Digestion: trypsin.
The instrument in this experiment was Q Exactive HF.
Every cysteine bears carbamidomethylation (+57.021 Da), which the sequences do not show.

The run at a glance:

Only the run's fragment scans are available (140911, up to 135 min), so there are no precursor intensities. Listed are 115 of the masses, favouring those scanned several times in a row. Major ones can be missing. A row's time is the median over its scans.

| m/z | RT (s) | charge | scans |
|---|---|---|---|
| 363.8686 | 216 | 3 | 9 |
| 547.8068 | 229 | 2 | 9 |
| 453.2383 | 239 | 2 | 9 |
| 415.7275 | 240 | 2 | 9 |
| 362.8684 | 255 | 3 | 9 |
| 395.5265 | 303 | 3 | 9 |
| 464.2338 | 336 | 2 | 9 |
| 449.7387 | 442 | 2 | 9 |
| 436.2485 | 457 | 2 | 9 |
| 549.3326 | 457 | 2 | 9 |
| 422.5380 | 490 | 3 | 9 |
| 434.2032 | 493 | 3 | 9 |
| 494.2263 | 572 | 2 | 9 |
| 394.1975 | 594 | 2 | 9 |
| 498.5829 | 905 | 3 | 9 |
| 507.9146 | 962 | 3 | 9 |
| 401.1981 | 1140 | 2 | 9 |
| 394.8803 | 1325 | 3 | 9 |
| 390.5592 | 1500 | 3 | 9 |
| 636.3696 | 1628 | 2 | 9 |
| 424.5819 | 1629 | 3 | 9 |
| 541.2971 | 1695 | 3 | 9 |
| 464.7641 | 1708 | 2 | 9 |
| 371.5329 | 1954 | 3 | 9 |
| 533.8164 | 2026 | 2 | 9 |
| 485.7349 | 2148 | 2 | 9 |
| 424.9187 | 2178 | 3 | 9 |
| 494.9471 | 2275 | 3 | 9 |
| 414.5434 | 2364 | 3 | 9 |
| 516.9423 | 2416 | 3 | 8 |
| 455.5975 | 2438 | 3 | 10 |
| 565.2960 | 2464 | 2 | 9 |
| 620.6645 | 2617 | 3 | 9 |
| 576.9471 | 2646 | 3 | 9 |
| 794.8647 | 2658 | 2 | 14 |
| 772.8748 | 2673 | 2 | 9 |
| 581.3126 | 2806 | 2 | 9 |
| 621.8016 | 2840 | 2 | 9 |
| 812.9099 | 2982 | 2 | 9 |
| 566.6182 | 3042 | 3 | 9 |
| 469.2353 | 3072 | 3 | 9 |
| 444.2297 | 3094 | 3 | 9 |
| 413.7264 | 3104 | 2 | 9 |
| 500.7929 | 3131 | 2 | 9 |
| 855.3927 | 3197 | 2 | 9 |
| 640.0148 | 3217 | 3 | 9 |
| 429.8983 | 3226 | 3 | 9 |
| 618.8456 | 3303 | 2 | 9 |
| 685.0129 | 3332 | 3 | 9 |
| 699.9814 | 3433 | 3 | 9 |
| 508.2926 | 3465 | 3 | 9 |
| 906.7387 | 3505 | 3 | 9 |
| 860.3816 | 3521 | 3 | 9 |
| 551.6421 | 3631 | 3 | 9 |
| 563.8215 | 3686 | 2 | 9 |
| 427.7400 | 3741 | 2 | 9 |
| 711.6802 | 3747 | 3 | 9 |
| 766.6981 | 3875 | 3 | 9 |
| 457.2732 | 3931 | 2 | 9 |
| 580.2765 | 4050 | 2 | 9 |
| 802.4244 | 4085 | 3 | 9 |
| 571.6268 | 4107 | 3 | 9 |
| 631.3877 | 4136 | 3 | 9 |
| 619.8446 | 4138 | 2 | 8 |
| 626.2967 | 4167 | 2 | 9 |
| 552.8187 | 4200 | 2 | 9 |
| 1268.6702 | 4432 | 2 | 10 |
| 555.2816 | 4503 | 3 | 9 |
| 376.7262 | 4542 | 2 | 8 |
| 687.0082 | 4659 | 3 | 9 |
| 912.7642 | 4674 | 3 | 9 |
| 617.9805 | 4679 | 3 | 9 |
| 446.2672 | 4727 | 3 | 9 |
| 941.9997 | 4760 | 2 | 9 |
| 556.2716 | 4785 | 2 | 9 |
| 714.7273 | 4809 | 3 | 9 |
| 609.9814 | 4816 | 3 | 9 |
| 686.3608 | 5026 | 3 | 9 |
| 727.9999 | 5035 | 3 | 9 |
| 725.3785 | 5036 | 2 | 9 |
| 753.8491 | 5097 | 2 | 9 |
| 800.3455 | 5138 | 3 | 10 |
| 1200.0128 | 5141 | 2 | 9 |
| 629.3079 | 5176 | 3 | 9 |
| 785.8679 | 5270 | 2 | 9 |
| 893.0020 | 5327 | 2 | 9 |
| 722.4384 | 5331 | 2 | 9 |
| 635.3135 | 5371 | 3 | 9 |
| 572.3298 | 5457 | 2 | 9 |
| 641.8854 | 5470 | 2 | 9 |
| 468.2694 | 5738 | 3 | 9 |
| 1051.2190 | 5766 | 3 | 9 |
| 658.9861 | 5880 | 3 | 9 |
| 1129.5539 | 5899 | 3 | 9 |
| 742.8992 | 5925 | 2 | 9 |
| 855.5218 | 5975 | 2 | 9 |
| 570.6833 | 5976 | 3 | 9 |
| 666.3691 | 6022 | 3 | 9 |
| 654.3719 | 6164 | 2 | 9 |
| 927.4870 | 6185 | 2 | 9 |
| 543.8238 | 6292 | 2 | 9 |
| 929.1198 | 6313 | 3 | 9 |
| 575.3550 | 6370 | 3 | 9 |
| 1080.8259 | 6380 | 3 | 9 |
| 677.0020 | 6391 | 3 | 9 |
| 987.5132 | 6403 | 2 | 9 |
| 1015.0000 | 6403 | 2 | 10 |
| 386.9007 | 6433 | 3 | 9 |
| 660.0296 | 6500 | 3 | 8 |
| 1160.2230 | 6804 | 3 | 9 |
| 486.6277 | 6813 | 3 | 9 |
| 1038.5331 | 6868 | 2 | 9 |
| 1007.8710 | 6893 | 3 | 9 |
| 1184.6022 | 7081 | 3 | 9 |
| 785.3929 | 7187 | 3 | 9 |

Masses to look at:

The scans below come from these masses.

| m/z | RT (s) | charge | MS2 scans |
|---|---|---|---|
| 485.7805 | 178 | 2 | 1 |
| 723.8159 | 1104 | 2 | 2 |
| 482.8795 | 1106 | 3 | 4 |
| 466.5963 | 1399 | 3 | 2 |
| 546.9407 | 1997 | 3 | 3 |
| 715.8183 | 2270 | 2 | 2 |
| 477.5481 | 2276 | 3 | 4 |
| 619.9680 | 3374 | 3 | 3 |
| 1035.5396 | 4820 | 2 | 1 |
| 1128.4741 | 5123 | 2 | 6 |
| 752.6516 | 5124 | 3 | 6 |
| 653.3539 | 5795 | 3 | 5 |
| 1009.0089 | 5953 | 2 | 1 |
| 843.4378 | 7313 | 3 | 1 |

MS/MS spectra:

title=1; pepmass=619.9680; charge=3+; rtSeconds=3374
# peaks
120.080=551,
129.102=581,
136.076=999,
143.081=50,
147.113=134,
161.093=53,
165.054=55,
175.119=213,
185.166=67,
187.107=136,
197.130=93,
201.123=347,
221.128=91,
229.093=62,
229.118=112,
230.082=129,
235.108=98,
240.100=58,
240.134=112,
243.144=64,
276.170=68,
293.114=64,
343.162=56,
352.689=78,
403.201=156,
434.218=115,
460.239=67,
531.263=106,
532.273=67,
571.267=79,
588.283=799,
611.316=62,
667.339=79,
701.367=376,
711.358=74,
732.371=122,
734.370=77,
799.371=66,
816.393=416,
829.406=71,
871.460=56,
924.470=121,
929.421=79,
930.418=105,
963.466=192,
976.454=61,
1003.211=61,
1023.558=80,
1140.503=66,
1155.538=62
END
Marked peaks: y1 +R 175.119, y3 +NN 403.201, y4 +Q 531.263, y5 +G 588.283, y6 +I 701.367, y7 +D 816.393, y8 +F 963.466, b2 +VE 229.118, b3 +N 343.162, b6 +KNF 732.371, y5-NH3 571.267, y7-NH3 799.371, b9-NH3 1140.503, a2 201.123, int NN 229.093, int NK 243.144, imm. F 120.080, imm. Y 136.076
ID: VENKNFYFDIGQNNR [high]

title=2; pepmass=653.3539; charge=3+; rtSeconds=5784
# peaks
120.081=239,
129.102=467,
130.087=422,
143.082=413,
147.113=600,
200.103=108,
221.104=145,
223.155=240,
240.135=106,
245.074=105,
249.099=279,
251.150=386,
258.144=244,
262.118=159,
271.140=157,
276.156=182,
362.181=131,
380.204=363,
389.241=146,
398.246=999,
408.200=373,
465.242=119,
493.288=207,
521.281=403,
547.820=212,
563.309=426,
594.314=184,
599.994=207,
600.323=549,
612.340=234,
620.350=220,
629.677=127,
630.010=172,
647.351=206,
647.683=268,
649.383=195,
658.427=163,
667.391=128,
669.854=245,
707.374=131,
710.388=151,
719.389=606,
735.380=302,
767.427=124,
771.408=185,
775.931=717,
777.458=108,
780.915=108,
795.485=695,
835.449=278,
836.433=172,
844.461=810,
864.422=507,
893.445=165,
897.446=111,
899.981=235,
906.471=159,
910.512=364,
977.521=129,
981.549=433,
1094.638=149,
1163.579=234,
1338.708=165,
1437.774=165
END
Marked peaks: y1 +K 147.113, y3 +EL 389.241, y8 981.549, y9 +L 1094.638, y9^2 547.820, b4^2 262.118, b7 +NVK 864.422, b8 +L 977.521, b15^2 906.471, y1-H2O 129.102, y1-NH3 130.087, b2-NH3 249.099, p-H2O^3 647.351, p-NH3^3 647.683
ID: QHQENVKLQAE[Methyl]IHELK [very low]

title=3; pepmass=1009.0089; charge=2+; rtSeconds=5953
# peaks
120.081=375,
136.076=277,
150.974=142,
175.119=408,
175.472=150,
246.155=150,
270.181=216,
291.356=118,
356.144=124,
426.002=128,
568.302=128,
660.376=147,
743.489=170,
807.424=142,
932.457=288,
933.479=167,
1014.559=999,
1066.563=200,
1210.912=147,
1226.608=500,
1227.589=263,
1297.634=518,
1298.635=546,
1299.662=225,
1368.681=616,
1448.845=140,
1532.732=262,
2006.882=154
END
Marked peaks: y1 +R 175.119, y2 +A 246.155, y7 743.489, y9 +YC 1066.563, y10 +C 1226.608, y11 +A 1297.634, y12 +A 1368.681, b3 +VGL 270.181, imm. Y 136.076, y11+i 1298.635
ID: VGLTNYAACYCTGLLLAR with an M+1 precursor [fairly high]

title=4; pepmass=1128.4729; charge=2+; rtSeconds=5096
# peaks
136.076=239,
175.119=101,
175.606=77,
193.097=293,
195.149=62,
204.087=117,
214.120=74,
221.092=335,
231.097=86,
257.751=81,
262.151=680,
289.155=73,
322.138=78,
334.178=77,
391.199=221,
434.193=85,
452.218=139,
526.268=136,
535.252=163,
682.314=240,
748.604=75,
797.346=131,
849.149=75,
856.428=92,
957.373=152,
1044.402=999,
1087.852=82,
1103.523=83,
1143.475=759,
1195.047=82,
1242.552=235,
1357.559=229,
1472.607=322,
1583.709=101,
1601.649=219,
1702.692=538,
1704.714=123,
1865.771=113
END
Marked peaks: y1 +R 175.119, y2 +S 262.151, y4 +GD 434.193, y5 +T 535.252, y6 +F 682.314, y7 +D 797.346, y8 +C 957.373, y9 +S 1044.402, y10 +V 1143.475, y11 +V 1242.552, y12 +D 1357.559, y13 +D 1472.607, y14 +E 1601.649, y15 +T 1702.692, y16 +Y 1865.771, b2 +GY 221.092, b3 +L 334.178, b4 +G 391.199, a2 193.097, int TE 231.097, int GYT 322.138, imm. Y 136.076
ID: GYLGYTEDDVVSCDFTGDSR [high]

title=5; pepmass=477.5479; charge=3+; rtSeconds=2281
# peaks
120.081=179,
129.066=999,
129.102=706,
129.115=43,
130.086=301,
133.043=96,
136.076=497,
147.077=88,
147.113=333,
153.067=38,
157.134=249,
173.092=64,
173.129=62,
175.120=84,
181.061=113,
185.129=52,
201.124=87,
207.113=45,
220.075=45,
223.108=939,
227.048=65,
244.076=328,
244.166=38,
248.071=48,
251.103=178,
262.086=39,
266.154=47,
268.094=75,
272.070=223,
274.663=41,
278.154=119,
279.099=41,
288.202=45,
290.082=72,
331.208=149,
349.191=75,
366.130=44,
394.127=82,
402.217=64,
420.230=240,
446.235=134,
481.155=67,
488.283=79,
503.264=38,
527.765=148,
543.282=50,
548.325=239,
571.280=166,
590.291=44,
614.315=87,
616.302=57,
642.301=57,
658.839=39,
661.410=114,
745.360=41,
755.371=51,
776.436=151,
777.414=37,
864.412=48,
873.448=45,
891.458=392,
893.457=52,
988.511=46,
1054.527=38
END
Marked peaks: y1 +K 147.113, y2 +M 278.154, y3 +A 349.191, y4 +A 420.230, y5 +K 548.325, y5^2 274.663, y6 +I 661.410, y6^2 331.208, y7 +D 776.436, y8 +D 891.458, y8^2 446.235, y9 +Y 1054.527, y9^2 527.765, y10^2 +S 571.280, b2 +EC 290.082, y1-H2O 129.102, y1-NH3 130.086, y4-H2O 402.217, y5-NH3^2 266.154, y8-H2O 873.448, y11-H2O^2 642.301, b2-H2O 272.070, a2 262.086, int SYD 366.130, int YDD 394.127, int SYDD 481.155, imm. C(cam) 133.043, imm. Y 136.076
ID: ECSYDDIKAAMK [high]

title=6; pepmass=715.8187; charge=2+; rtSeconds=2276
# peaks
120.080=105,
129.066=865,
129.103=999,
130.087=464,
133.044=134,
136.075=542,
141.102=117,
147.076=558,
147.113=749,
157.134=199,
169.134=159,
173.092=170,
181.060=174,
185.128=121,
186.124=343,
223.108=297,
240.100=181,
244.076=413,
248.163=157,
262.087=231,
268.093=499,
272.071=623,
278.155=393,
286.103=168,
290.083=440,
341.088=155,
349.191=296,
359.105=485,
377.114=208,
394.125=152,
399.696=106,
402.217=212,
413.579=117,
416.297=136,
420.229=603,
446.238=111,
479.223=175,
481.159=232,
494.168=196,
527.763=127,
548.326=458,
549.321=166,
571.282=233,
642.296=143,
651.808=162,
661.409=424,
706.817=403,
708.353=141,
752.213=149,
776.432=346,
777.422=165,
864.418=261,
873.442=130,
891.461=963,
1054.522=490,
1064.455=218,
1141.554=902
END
Same neutral mass as scan 5, at another charge and at about the same time. Recurring here: that scan's y5, y6, y7, y8, y8^2, y9, y9^2 and y10^2.
Marked peaks: y1 +K 147.113, y2 +M 278.155, y3 +A 349.191, y4 +A 420.229, y5 +K 548.326, y6 +I 661.409, y7 +D 776.432, y8 +D 891.461, y8^2 446.238, y9 +Y 1054.522, y9^2 527.763, y10 +S 1141.554, y10^2 571.282, b2 +EC 290.083, b3 +S 377.114, y1-H2O 129.103, y1-NH3 130.087, y4-H2O 402.217, y8-H2O 873.442, y11-H2O^2 642.296, b2-H2O 272.071, b3-H2O 359.105, b6-H2O 752.213, b9-H2O 1064.455, a2 262.087, p-H2O^2 706.817, int YDD 394.125, int SYDD 481.159, imm. C(cam) 133.044, imm. Y 136.075
ID: ECSYDDIKAAMK [high]

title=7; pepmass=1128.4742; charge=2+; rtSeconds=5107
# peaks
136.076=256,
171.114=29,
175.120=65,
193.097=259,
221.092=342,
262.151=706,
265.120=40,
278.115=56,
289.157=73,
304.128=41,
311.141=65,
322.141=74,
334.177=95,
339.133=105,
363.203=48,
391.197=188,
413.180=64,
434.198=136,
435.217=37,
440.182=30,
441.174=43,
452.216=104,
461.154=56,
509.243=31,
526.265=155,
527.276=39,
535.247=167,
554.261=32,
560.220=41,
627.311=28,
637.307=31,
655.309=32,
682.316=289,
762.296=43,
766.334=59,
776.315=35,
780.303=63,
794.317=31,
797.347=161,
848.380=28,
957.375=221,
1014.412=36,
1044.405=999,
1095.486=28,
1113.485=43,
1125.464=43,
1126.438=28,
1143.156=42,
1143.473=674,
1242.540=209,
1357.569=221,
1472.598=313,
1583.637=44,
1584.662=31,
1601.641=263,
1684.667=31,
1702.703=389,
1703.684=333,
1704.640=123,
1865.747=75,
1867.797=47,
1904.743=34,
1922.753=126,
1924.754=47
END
Same precursor as scan 4 and at about the same time. Recurring here: scan 4's y8, y9, y10, y11, y12, y13, y14 and y16.
Marked peaks: y1 +R 175.120, y2 +S 262.151, y4 +GD 434.198, y5 +T 535.247, y6 +F 682.316, y7 +D 797.347, y8 +C 957.375, y9 +S 1044.405, y10 +V 1143.473, y11 +V 1242.540, y12 +D 1357.569, y13 +D 1472.598, y14 +E 1601.641, y16 +YT 1865.747, b2 +GY 221.092, b3 +L 334.177, b4 +G 391.197, b5 +Y 554.261, b6 +T 655.309, b9 +EDD 1014.412, y10-H2O 1125.464, y10-NH3 1126.438, y14-H2O 1583.637, y15-H2O 1684.667, b7-H2O 766.334, b15-H2O 1703.684, a2 193.097, a4 363.203, a5 526.265, a6 627.311, int LG 171.114, int YT 265.120, int GYT-H2O 304.128, int GYT 322.141, int TEDD 461.154, imm. Y 136.076
ID: GYLGYTEDDVVSCDFTGDSR [high]

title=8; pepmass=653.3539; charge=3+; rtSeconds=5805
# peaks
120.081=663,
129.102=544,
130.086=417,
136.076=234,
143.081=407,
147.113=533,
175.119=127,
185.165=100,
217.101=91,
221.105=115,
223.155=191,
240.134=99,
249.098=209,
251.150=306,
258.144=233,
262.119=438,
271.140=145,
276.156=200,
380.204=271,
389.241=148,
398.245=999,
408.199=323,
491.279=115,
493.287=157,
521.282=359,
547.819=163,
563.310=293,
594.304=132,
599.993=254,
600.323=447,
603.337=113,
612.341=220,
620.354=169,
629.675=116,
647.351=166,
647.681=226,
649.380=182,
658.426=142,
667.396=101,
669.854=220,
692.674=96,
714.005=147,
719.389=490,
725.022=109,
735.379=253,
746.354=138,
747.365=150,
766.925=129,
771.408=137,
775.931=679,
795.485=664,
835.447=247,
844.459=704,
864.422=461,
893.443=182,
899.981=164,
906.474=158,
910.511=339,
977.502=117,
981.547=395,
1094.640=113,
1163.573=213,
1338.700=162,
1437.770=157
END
Marked peaks: y1 +K 147.113, y3 +EL 389.241, y8 981.547, y8^2 491.279, y9 +L 1094.640, y9^2 547.819, b4^2 262.119, b7 +NVK 864.422, b8 +L 977.502, b15^2 906.474, y1-H2O 129.102, y1-NH3 130.086, y10-NH3^2 603.337, b2-NH3 249.098, p-H2O^3 647.351, p-NH3^3 647.681
ID: QHQENVKLQAE[Methyl]IHELK [very low]

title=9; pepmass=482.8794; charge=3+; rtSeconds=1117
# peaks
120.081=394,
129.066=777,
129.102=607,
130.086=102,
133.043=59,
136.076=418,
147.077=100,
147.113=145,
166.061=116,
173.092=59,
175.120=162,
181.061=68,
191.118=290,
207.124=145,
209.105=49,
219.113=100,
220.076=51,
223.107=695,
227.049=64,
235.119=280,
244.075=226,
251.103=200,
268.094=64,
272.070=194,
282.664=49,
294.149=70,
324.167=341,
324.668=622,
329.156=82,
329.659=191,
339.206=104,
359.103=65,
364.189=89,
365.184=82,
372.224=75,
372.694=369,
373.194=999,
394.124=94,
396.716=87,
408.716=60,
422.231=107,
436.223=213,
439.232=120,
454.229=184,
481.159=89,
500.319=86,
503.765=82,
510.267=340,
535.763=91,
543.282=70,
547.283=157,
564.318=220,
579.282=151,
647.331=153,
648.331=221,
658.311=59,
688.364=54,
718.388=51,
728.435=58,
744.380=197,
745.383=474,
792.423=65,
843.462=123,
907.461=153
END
Relative to scan 6, the neutral mass is about 15.99 Da heavier. Recurring here: that scan's y1. Moved by the same mass: that scan's y2 to 294.149, y3 to 365.184, y4 to 436.223, y5 to 564.318, y7 to 792.423.
Marked peaks: y1 +K 147.113, y2 +M[Oxidation] 294.149, y3 +A 365.184, y4 +A 436.223, y5 +K 564.318, y5^2 282.664, y6^2 +I 339.206, y7 +D 792.423, y7^2 396.716, y8 +D 907.461, y8^2 454.229, y9^2 +Y 535.763, y10^2 +S 579.282, y1-H2O 129.102, y1-NH3 130.086, y4-CH4SO 372.224, y5-CH4SO 500.319, y5-NH3 547.283, y7-CH4SO 728.435, y8-CH4SO 843.462, y8-CH4SO^2 422.231, y9-CH4SO^2 503.765, b2-H2O 272.070, b3-H2O 359.103, int YDD 394.124, int SYDD 481.159, imm. C(cam) 133.043, imm. Y 136.076
ID: ECSYDDIKAAM[Oxidation]K [high]

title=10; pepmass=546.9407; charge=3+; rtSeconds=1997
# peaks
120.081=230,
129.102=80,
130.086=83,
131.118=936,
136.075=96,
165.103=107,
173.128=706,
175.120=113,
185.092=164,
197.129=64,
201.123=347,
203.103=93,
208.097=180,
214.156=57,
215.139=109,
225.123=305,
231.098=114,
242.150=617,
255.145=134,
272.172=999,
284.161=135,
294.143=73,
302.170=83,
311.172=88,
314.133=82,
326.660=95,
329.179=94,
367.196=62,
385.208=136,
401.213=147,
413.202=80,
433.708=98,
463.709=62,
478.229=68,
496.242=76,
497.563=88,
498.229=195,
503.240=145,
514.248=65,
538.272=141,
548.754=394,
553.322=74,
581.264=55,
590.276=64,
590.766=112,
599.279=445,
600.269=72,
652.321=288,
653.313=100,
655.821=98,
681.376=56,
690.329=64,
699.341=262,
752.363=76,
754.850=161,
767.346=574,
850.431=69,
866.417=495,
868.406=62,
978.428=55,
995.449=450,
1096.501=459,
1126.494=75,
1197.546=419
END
Marked peaks: no assignments
ID: none found

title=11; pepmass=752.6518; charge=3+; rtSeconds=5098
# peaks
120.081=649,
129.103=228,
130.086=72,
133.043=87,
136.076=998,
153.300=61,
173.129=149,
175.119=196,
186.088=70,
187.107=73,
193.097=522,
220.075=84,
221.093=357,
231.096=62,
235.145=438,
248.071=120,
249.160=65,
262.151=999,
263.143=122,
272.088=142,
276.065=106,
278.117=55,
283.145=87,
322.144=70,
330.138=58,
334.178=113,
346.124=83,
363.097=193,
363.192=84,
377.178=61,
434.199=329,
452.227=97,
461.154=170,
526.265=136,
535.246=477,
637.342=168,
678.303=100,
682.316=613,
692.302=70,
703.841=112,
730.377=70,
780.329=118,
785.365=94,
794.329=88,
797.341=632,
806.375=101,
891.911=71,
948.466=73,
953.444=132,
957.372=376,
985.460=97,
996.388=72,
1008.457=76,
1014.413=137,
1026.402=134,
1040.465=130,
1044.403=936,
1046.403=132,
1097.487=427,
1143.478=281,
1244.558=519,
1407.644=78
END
Same neutral mass as scan 7, in a different charge state and at about the same time. Shared peaks include scan 7's y2, y4, y5, y6, y7, y8, y9 and y10.
Marked peaks: y1 +R 175.119, y2 +S 262.151, y3 +D 377.178, y4 +G 434.199, y5 +T 535.246, y6 +F 682.316, y7 +D 797.341, y8 +C 957.372, y9 +S 1044.403, y10 +V 1143.478, b2 +GY 221.093, b3 +L 334.178, b9 1014.413, y7-NH3 780.329, y9-H2O 1026.402, b9-H2O 996.388, a2 193.097, int VS 187.107, int SC-CO 220.075, int TE 231.096, int SC 248.071, int CD 276.065, int TED 346.124, int SCD 363.097, int TEDD 461.154, imm. F 120.081, imm. C(cam) 133.043, imm. Y 136.076
ID: GYLGYTEDDVVSCDFTGDSR [high]

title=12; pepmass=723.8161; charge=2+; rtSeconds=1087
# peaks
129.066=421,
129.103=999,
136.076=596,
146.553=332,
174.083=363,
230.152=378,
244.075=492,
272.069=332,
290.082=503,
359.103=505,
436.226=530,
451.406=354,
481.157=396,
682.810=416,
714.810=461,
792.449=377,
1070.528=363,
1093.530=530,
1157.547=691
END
Compared with scan 6, this peptide measures about 15.99 Da heavier. Recurring here: scan 6's b2. Moved by the same mass: that scan's y4 to 436.226, y9 to 1070.528, y10 to 1157.547.
Marked peaks: y4 436.226, y9 1070.528, y10 +S 1157.547, b2 +EC 290.082, y1-H2O 129.103, b2-H2O 272.069, b3-H2O 359.103, p-H2O^2 714.810, int SYDD 481.157, imm. Y 136.076
ID: ECSYDDIKAAM[Oxidation]K [fairly high]

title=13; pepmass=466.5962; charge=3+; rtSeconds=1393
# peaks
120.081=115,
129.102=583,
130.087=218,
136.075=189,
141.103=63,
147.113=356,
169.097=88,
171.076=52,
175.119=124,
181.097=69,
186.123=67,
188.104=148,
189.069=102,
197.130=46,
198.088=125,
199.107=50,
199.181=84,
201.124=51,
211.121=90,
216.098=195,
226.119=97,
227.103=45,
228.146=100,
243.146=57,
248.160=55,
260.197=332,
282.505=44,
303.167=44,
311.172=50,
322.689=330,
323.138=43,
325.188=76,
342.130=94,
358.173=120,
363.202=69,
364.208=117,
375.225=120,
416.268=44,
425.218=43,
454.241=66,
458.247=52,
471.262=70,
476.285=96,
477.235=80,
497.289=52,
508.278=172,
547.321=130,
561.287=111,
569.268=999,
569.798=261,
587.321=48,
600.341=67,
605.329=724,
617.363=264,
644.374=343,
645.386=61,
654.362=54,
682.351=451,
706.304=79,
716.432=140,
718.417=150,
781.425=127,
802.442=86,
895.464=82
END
Marked peaks: y1 +K 147.113, y2 +L 260.197, y3 +D 375.225, y5 +NK 617.363, y6 +V 716.432, b2 +AR 228.146, b4 +PE 454.241, b5 +D 569.268, b6 +I 682.351, b7 +V 781.425, b8 +N 895.464, b10^2 +KD 569.798, y1-H2O 129.102, y1-NH3 130.087, y5-NH3 600.341, b2-NH3 211.121, b10-NH3^2 561.287, a6 654.362, int PE-CO 199.107, int PE 227.103, int NK 243.146, int PED 342.130, int NKD 358.173
ID: ARPEDIVNKDLK [high]

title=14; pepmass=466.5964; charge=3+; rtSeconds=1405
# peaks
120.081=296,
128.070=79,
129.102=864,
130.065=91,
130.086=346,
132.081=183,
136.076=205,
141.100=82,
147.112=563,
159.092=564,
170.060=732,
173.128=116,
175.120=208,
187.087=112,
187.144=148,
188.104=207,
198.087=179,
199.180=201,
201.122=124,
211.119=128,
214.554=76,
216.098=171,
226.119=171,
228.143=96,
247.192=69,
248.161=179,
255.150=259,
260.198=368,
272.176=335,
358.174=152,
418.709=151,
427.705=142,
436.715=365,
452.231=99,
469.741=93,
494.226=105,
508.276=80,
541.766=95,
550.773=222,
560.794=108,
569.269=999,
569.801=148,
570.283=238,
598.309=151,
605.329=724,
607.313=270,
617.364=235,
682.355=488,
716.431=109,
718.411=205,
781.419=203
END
Same precursor as scan 13 and at about the same time. Shared peaks include scan 13's b5, b6, b7, b10^2, y1, y2, y5 and y6.
Marked peaks: y1 +K 147.112, y2 +L 260.198, y5 +NKD 617.364, y6 +V 716.431, b2 +AR 228.143, b5 +PED 569.269, b6 +I 682.355, b7 +V 781.419, b10^2 +NKD 569.801, y1-H2O 129.102, y1-NH3 130.086, b2-NH3 211.119, b10-H2O^2 560.794, int NKD 358.174
ID: ARPEDIVNKDLK [high]

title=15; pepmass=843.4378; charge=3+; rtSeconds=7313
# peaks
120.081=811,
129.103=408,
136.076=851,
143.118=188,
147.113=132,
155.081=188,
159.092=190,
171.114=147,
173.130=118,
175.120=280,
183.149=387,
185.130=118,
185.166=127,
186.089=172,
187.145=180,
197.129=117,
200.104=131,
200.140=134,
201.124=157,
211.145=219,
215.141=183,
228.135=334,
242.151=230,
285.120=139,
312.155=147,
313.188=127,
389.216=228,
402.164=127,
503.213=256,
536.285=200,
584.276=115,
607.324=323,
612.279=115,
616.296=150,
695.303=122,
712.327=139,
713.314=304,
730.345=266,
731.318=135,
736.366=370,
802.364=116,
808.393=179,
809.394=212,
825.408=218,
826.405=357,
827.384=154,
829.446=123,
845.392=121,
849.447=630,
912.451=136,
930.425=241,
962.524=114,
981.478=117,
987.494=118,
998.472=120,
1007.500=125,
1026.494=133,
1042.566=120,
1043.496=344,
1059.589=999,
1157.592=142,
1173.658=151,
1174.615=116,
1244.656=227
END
Marked peaks: y1 +K 147.113, y4 +GNA 389.216, y5 +F 536.285, y6 +A 607.324, y7 +E 736.366, y8 +L 849.447, y9 +I 962.524, y10 +P 1059.589, y12 +AN 1244.656, b8 731.318, b9 +A 802.364, b10 +Q 930.425, b11 +L 1043.496, y1-H2O 129.103, y2-H2O 200.140, y2-NH3 201.124, y10-NH3 1042.566, b4-H2O 285.120, b7-H2O 584.276, b8-H2O 713.314, b11-NH3 1026.494, int PI-CO 183.149, int AN 186.089, int AQ 200.104, int PI 211.145, int QL 242.151, int AQL 313.188, imm. F 120.081
ID: GGSTGELEAQLLQANPILEAFGNAK [high]

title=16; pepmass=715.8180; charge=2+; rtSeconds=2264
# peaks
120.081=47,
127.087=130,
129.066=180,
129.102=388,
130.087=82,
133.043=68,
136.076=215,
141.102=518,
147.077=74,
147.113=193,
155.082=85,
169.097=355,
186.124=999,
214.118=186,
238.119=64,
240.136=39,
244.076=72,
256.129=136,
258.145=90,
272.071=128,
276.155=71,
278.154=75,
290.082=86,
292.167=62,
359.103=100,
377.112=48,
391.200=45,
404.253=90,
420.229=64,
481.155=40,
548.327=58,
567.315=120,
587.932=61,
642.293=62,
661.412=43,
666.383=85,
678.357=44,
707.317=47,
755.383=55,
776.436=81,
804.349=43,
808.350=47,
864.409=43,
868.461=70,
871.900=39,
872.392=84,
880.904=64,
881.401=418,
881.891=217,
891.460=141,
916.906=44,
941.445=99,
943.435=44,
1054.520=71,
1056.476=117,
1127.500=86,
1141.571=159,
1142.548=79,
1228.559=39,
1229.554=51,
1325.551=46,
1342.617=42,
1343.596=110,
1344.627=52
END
Same neutral mass as scan 5, in a different charge state and at about the same time. Shared peaks include scan 5's y1, y2, y4, y5, y6, y7, y8 and y9.
Marked peaks: y1 +K 147.113, y2 +M 278.154, y4 +AA 420.229, y5 +K 548.327, y6 +I 661.412, y7 +D 776.436, y8 +D 891.460, y9 +Y 1054.520, y10 +S 1141.571, b2 +EC 290.082, b3 +S 377.112, y1-H2O 129.102, y1-NH3 130.087, y11-H2O^2 642.293, b2-H2O 272.071, b3-H2O 359.103, p-NH3^2 707.317, int SYDD 481.155, imm. C(cam) 133.043, imm. Y 136.076
ID: ECSYDDIKAAMK [high]

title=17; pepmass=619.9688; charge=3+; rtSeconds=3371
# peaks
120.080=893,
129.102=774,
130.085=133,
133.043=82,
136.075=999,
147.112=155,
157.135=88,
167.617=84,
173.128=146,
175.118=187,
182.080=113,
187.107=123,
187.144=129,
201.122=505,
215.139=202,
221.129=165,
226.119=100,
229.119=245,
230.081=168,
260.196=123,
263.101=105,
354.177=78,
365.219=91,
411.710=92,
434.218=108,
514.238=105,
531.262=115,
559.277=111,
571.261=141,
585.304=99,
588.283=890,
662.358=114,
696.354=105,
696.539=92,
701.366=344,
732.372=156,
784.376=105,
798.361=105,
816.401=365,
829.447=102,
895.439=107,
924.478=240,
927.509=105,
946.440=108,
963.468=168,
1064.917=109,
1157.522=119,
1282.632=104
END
The same precursor as scan 1 and at about the same time. Recurring here: that scan's b2, b6, y1, y4, y5, y6, y7 and y8.
Marked peaks: y1 +R 175.118, y4 +QNN 531.262, y5 +G 588.283, y6 +I 701.366, y7 +D 816.401, y8 +F 963.468, b2 +VE 229.119, b5 +NKN 585.304, b6 +F 732.372, b7 +Y 895.439, b9 +FD 1157.522, y4-NH3 514.238, y5-NH3 571.261, y8-NH3 946.440, a2 201.122, int FD 263.101, imm. F 120.080, imm. Y 136.075
ID: VENKNFYFDIGQNNR [high]

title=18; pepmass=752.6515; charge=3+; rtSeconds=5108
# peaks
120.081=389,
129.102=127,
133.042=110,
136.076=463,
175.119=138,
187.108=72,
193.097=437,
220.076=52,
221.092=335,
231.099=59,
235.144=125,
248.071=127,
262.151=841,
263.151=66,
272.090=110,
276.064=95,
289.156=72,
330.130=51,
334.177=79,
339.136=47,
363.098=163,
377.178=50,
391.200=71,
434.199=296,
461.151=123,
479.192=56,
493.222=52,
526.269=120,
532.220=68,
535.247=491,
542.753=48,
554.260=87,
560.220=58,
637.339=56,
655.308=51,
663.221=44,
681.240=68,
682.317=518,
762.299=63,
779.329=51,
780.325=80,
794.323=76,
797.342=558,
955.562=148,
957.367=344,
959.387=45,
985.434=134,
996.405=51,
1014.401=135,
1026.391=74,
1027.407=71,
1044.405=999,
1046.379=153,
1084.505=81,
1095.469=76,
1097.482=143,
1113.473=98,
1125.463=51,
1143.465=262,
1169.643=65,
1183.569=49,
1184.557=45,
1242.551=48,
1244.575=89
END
The same precursor as scan 11 and at about the same time. The peaks in common include that scan's y3, y4, y5, y6, y7, y8, y9 and y10.
Marked peaks: y1 +R 175.119, y2 +S 262.151, y3 +D 377.178, y4 +G 434.199, y5 +T 535.247, y6 +F 682.317, y7 +D 797.342, y8 +C 957.367, y8^2 479.192, y9 +S 1044.405, y10 +V 1143.465, y11 +V 1242.551, b2 +GY 221.092, b3 +L 334.177, b4 +G 391.200, b5 +Y 554.260, b6 +T 655.308, b9 +EDD 1014.401, b10 +V 1113.473, y7-H2O 779.329, y7-NH3 780.325, y9-H2O 1026.391, y10-H2O 1125.463, b10-H2O 1095.469, a2 193.097, a5 526.269, int VS 187.108, int SC-CO 220.076, int TE 231.099, int SC 248.071, int CD 276.064, int DDV 330.130, int SCD 363.098, int TEDD 461.151, imm. F 120.081, imm. C(cam) 133.042, imm. Y 136.076
ID: GYLGYTEDDVVSCDFTGDSR [high]

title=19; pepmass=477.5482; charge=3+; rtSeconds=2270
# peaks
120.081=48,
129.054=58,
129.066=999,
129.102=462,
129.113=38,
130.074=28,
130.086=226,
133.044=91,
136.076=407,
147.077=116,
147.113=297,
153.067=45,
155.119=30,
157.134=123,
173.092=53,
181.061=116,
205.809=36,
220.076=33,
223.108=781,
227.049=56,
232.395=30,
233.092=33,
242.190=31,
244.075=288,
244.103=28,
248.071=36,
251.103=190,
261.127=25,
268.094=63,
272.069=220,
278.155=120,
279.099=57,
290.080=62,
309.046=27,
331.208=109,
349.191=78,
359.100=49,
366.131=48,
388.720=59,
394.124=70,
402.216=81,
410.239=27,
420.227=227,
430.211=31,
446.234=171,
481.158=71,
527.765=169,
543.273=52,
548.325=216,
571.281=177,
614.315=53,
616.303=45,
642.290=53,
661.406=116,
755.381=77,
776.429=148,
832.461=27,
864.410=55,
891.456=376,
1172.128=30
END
The same neutral mass as scan 6, in a different charge state and at about the same time. Recurring here: scan 6's y4, y5, y6, y7, y8, y8^2, y9^2 and y10^2.
Marked peaks: y1 +K 147.113, y2 +M 278.155, y3 +A 349.191, y4 +A 420.227, y5 +K 548.325, y6 +I 661.406, y6^2 331.208, y7 +D 776.429, y7^2 388.720, y8 +D 891.456, y8^2 446.234, y9^2 +Y 527.765, y10^2 +S 571.281, b2 +EC 290.080, y1-H2O 129.102, y1-NH3 130.086, y2-NH3 261.127, y4-H2O 402.216, y11-H2O^2 642.290, b2-H2O 272.069, b3-H2O 359.100, int CS-CO 220.076, int SY-CO 223.108, int SY-H2O 233.092, int CS 248.071, int SY 251.103, int YD 279.099, int SYD 366.131, int YDD 394.124, int SYDD 481.158, imm. C(cam) 133.044, imm. Y 136.076
ID: ECSYDDIKAAMK [high]

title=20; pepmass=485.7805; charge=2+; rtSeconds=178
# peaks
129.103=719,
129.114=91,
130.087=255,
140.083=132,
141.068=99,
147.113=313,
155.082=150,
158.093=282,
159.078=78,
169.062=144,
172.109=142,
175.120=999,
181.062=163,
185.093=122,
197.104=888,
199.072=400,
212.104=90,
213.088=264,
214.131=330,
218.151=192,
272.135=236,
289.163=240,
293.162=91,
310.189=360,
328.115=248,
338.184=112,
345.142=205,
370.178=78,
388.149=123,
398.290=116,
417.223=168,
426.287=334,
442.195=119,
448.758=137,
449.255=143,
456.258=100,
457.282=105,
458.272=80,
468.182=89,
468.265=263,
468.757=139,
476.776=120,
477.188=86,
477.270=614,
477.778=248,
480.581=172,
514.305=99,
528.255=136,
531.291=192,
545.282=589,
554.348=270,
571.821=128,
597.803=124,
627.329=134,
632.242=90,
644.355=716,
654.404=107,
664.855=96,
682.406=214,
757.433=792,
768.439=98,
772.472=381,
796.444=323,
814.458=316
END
Marked peaks: y1 +R 175.120, y2 +N 289.163, y3 +Q 417.223, y4 +Q 545.282, y5 +V 644.355, y6 +L 757.433, y7^2 +R 457.282, b2 +GR 214.131, b4 +LV 426.287, b5 +Q 554.348, b6 +Q 682.406, b7 +N 796.444, y1-NH3 158.093, y2-NH3 272.135, y4-NH3 528.255, y5-NH3 627.329, y7-NH3^2 448.758, b2-NH3 197.104, b3-NH3 310.189, a4 398.290, a6 654.404, p-H2O^2 476.776, p-NH3^2 477.270, imm. R 129.114
ID: GRLVQQNR [high]

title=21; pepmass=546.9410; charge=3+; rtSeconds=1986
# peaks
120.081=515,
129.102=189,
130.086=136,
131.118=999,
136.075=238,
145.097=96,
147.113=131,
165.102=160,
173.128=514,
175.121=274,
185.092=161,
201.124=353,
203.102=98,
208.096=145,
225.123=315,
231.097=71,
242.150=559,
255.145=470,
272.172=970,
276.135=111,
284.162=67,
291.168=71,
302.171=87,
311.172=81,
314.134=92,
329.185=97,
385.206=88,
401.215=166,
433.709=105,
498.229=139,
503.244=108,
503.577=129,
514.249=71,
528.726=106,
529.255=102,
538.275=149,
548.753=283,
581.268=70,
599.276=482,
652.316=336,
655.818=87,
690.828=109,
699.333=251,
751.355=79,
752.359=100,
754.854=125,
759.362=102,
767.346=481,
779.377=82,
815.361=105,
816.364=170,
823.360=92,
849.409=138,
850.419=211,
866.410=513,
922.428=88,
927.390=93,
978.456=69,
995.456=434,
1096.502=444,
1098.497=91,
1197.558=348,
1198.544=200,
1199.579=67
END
Marked peaks: no assignments
ID: no confident match

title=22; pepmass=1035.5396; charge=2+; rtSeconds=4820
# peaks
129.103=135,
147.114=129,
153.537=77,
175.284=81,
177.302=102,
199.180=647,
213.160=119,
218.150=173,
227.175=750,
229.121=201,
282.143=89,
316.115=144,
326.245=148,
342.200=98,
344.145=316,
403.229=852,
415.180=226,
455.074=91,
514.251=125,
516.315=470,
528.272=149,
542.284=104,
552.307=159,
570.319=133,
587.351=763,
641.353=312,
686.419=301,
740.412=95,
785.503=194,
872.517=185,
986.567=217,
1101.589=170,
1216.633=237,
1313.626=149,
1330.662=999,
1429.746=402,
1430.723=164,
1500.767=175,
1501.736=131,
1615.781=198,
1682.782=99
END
Marked peaks: no assignments
ID: no confident match

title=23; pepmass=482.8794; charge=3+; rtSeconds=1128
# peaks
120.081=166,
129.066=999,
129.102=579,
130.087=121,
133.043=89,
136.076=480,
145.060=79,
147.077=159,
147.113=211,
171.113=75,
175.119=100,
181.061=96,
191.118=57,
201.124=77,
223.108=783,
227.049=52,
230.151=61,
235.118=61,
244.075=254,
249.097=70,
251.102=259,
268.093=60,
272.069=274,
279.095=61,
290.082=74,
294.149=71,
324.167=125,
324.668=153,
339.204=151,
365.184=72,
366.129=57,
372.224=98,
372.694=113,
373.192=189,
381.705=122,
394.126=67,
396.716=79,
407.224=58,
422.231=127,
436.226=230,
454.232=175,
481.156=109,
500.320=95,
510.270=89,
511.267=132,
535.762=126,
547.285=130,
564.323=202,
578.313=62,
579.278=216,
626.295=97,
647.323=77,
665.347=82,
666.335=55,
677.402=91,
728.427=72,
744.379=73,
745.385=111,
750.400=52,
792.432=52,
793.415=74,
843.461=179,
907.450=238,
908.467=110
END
Same precursor as scan 9 and at about the same time. Shared peaks include that scan's y5, y6^2, y7, y7^2, y8, y8^2, y9^2 and y10^2.
Marked peaks: y1 +K 147.113, y2 +M[Oxidation] 294.149, y3 +A 365.184, y4 +A 436.226, y5 +K 564.323, y6 +I 677.402, y6^2 339.204, y7 +D 792.432, y7^2 396.716, y8 +D 907.450, y8^2 454.232, y9^2 +Y 535.762, y10^2 +S 579.278, b2 +EC 290.082, y1-H2O 129.102, y1-NH3 130.087, y2-CH4SO 230.151, y4-CH4SO 372.224, y5-CH4SO 500.320, y5-NH3 547.285, y7-CH4SO 728.427, y8-CH4SO 843.461, y8-CH4SO^2 422.231, b2-H2O 272.069, int SYD 366.129, int YDD 394.126, int SYDD 481.156, imm. C(cam) 133.043, imm. Y 136.076
ID: ECSYDDIKAAM[Oxidation]K [high]

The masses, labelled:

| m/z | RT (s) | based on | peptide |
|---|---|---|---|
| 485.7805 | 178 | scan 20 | GRLVQQNR |
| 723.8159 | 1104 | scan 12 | ECSYDDIKAAM[Oxidation]K |
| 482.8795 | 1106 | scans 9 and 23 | ECSYDDIKAAM[Oxidation]K |
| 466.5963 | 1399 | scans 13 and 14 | ARPEDIVNKDLK |
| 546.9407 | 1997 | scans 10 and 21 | no label |
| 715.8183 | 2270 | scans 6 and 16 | ECSYDDIKAAMK |
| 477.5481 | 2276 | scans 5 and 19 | ECSYDDIKAAMK |
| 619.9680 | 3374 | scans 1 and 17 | VENKNFYFDIGQNNR |
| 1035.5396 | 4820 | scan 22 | no label |
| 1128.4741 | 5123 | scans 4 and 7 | GYLGYTEDDVVSCDFTGDSR |
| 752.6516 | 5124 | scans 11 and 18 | GYLGYTEDDVVSCDFTGDSR |
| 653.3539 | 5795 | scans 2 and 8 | QHQENVKLQAE[Methyl]IHELK (only a guess) |
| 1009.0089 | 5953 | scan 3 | VGLTNYAACYCTGLLLAR with an M+1 precursor |
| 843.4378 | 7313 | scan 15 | GGSTGELEAQLLQANPILEAFGNAK |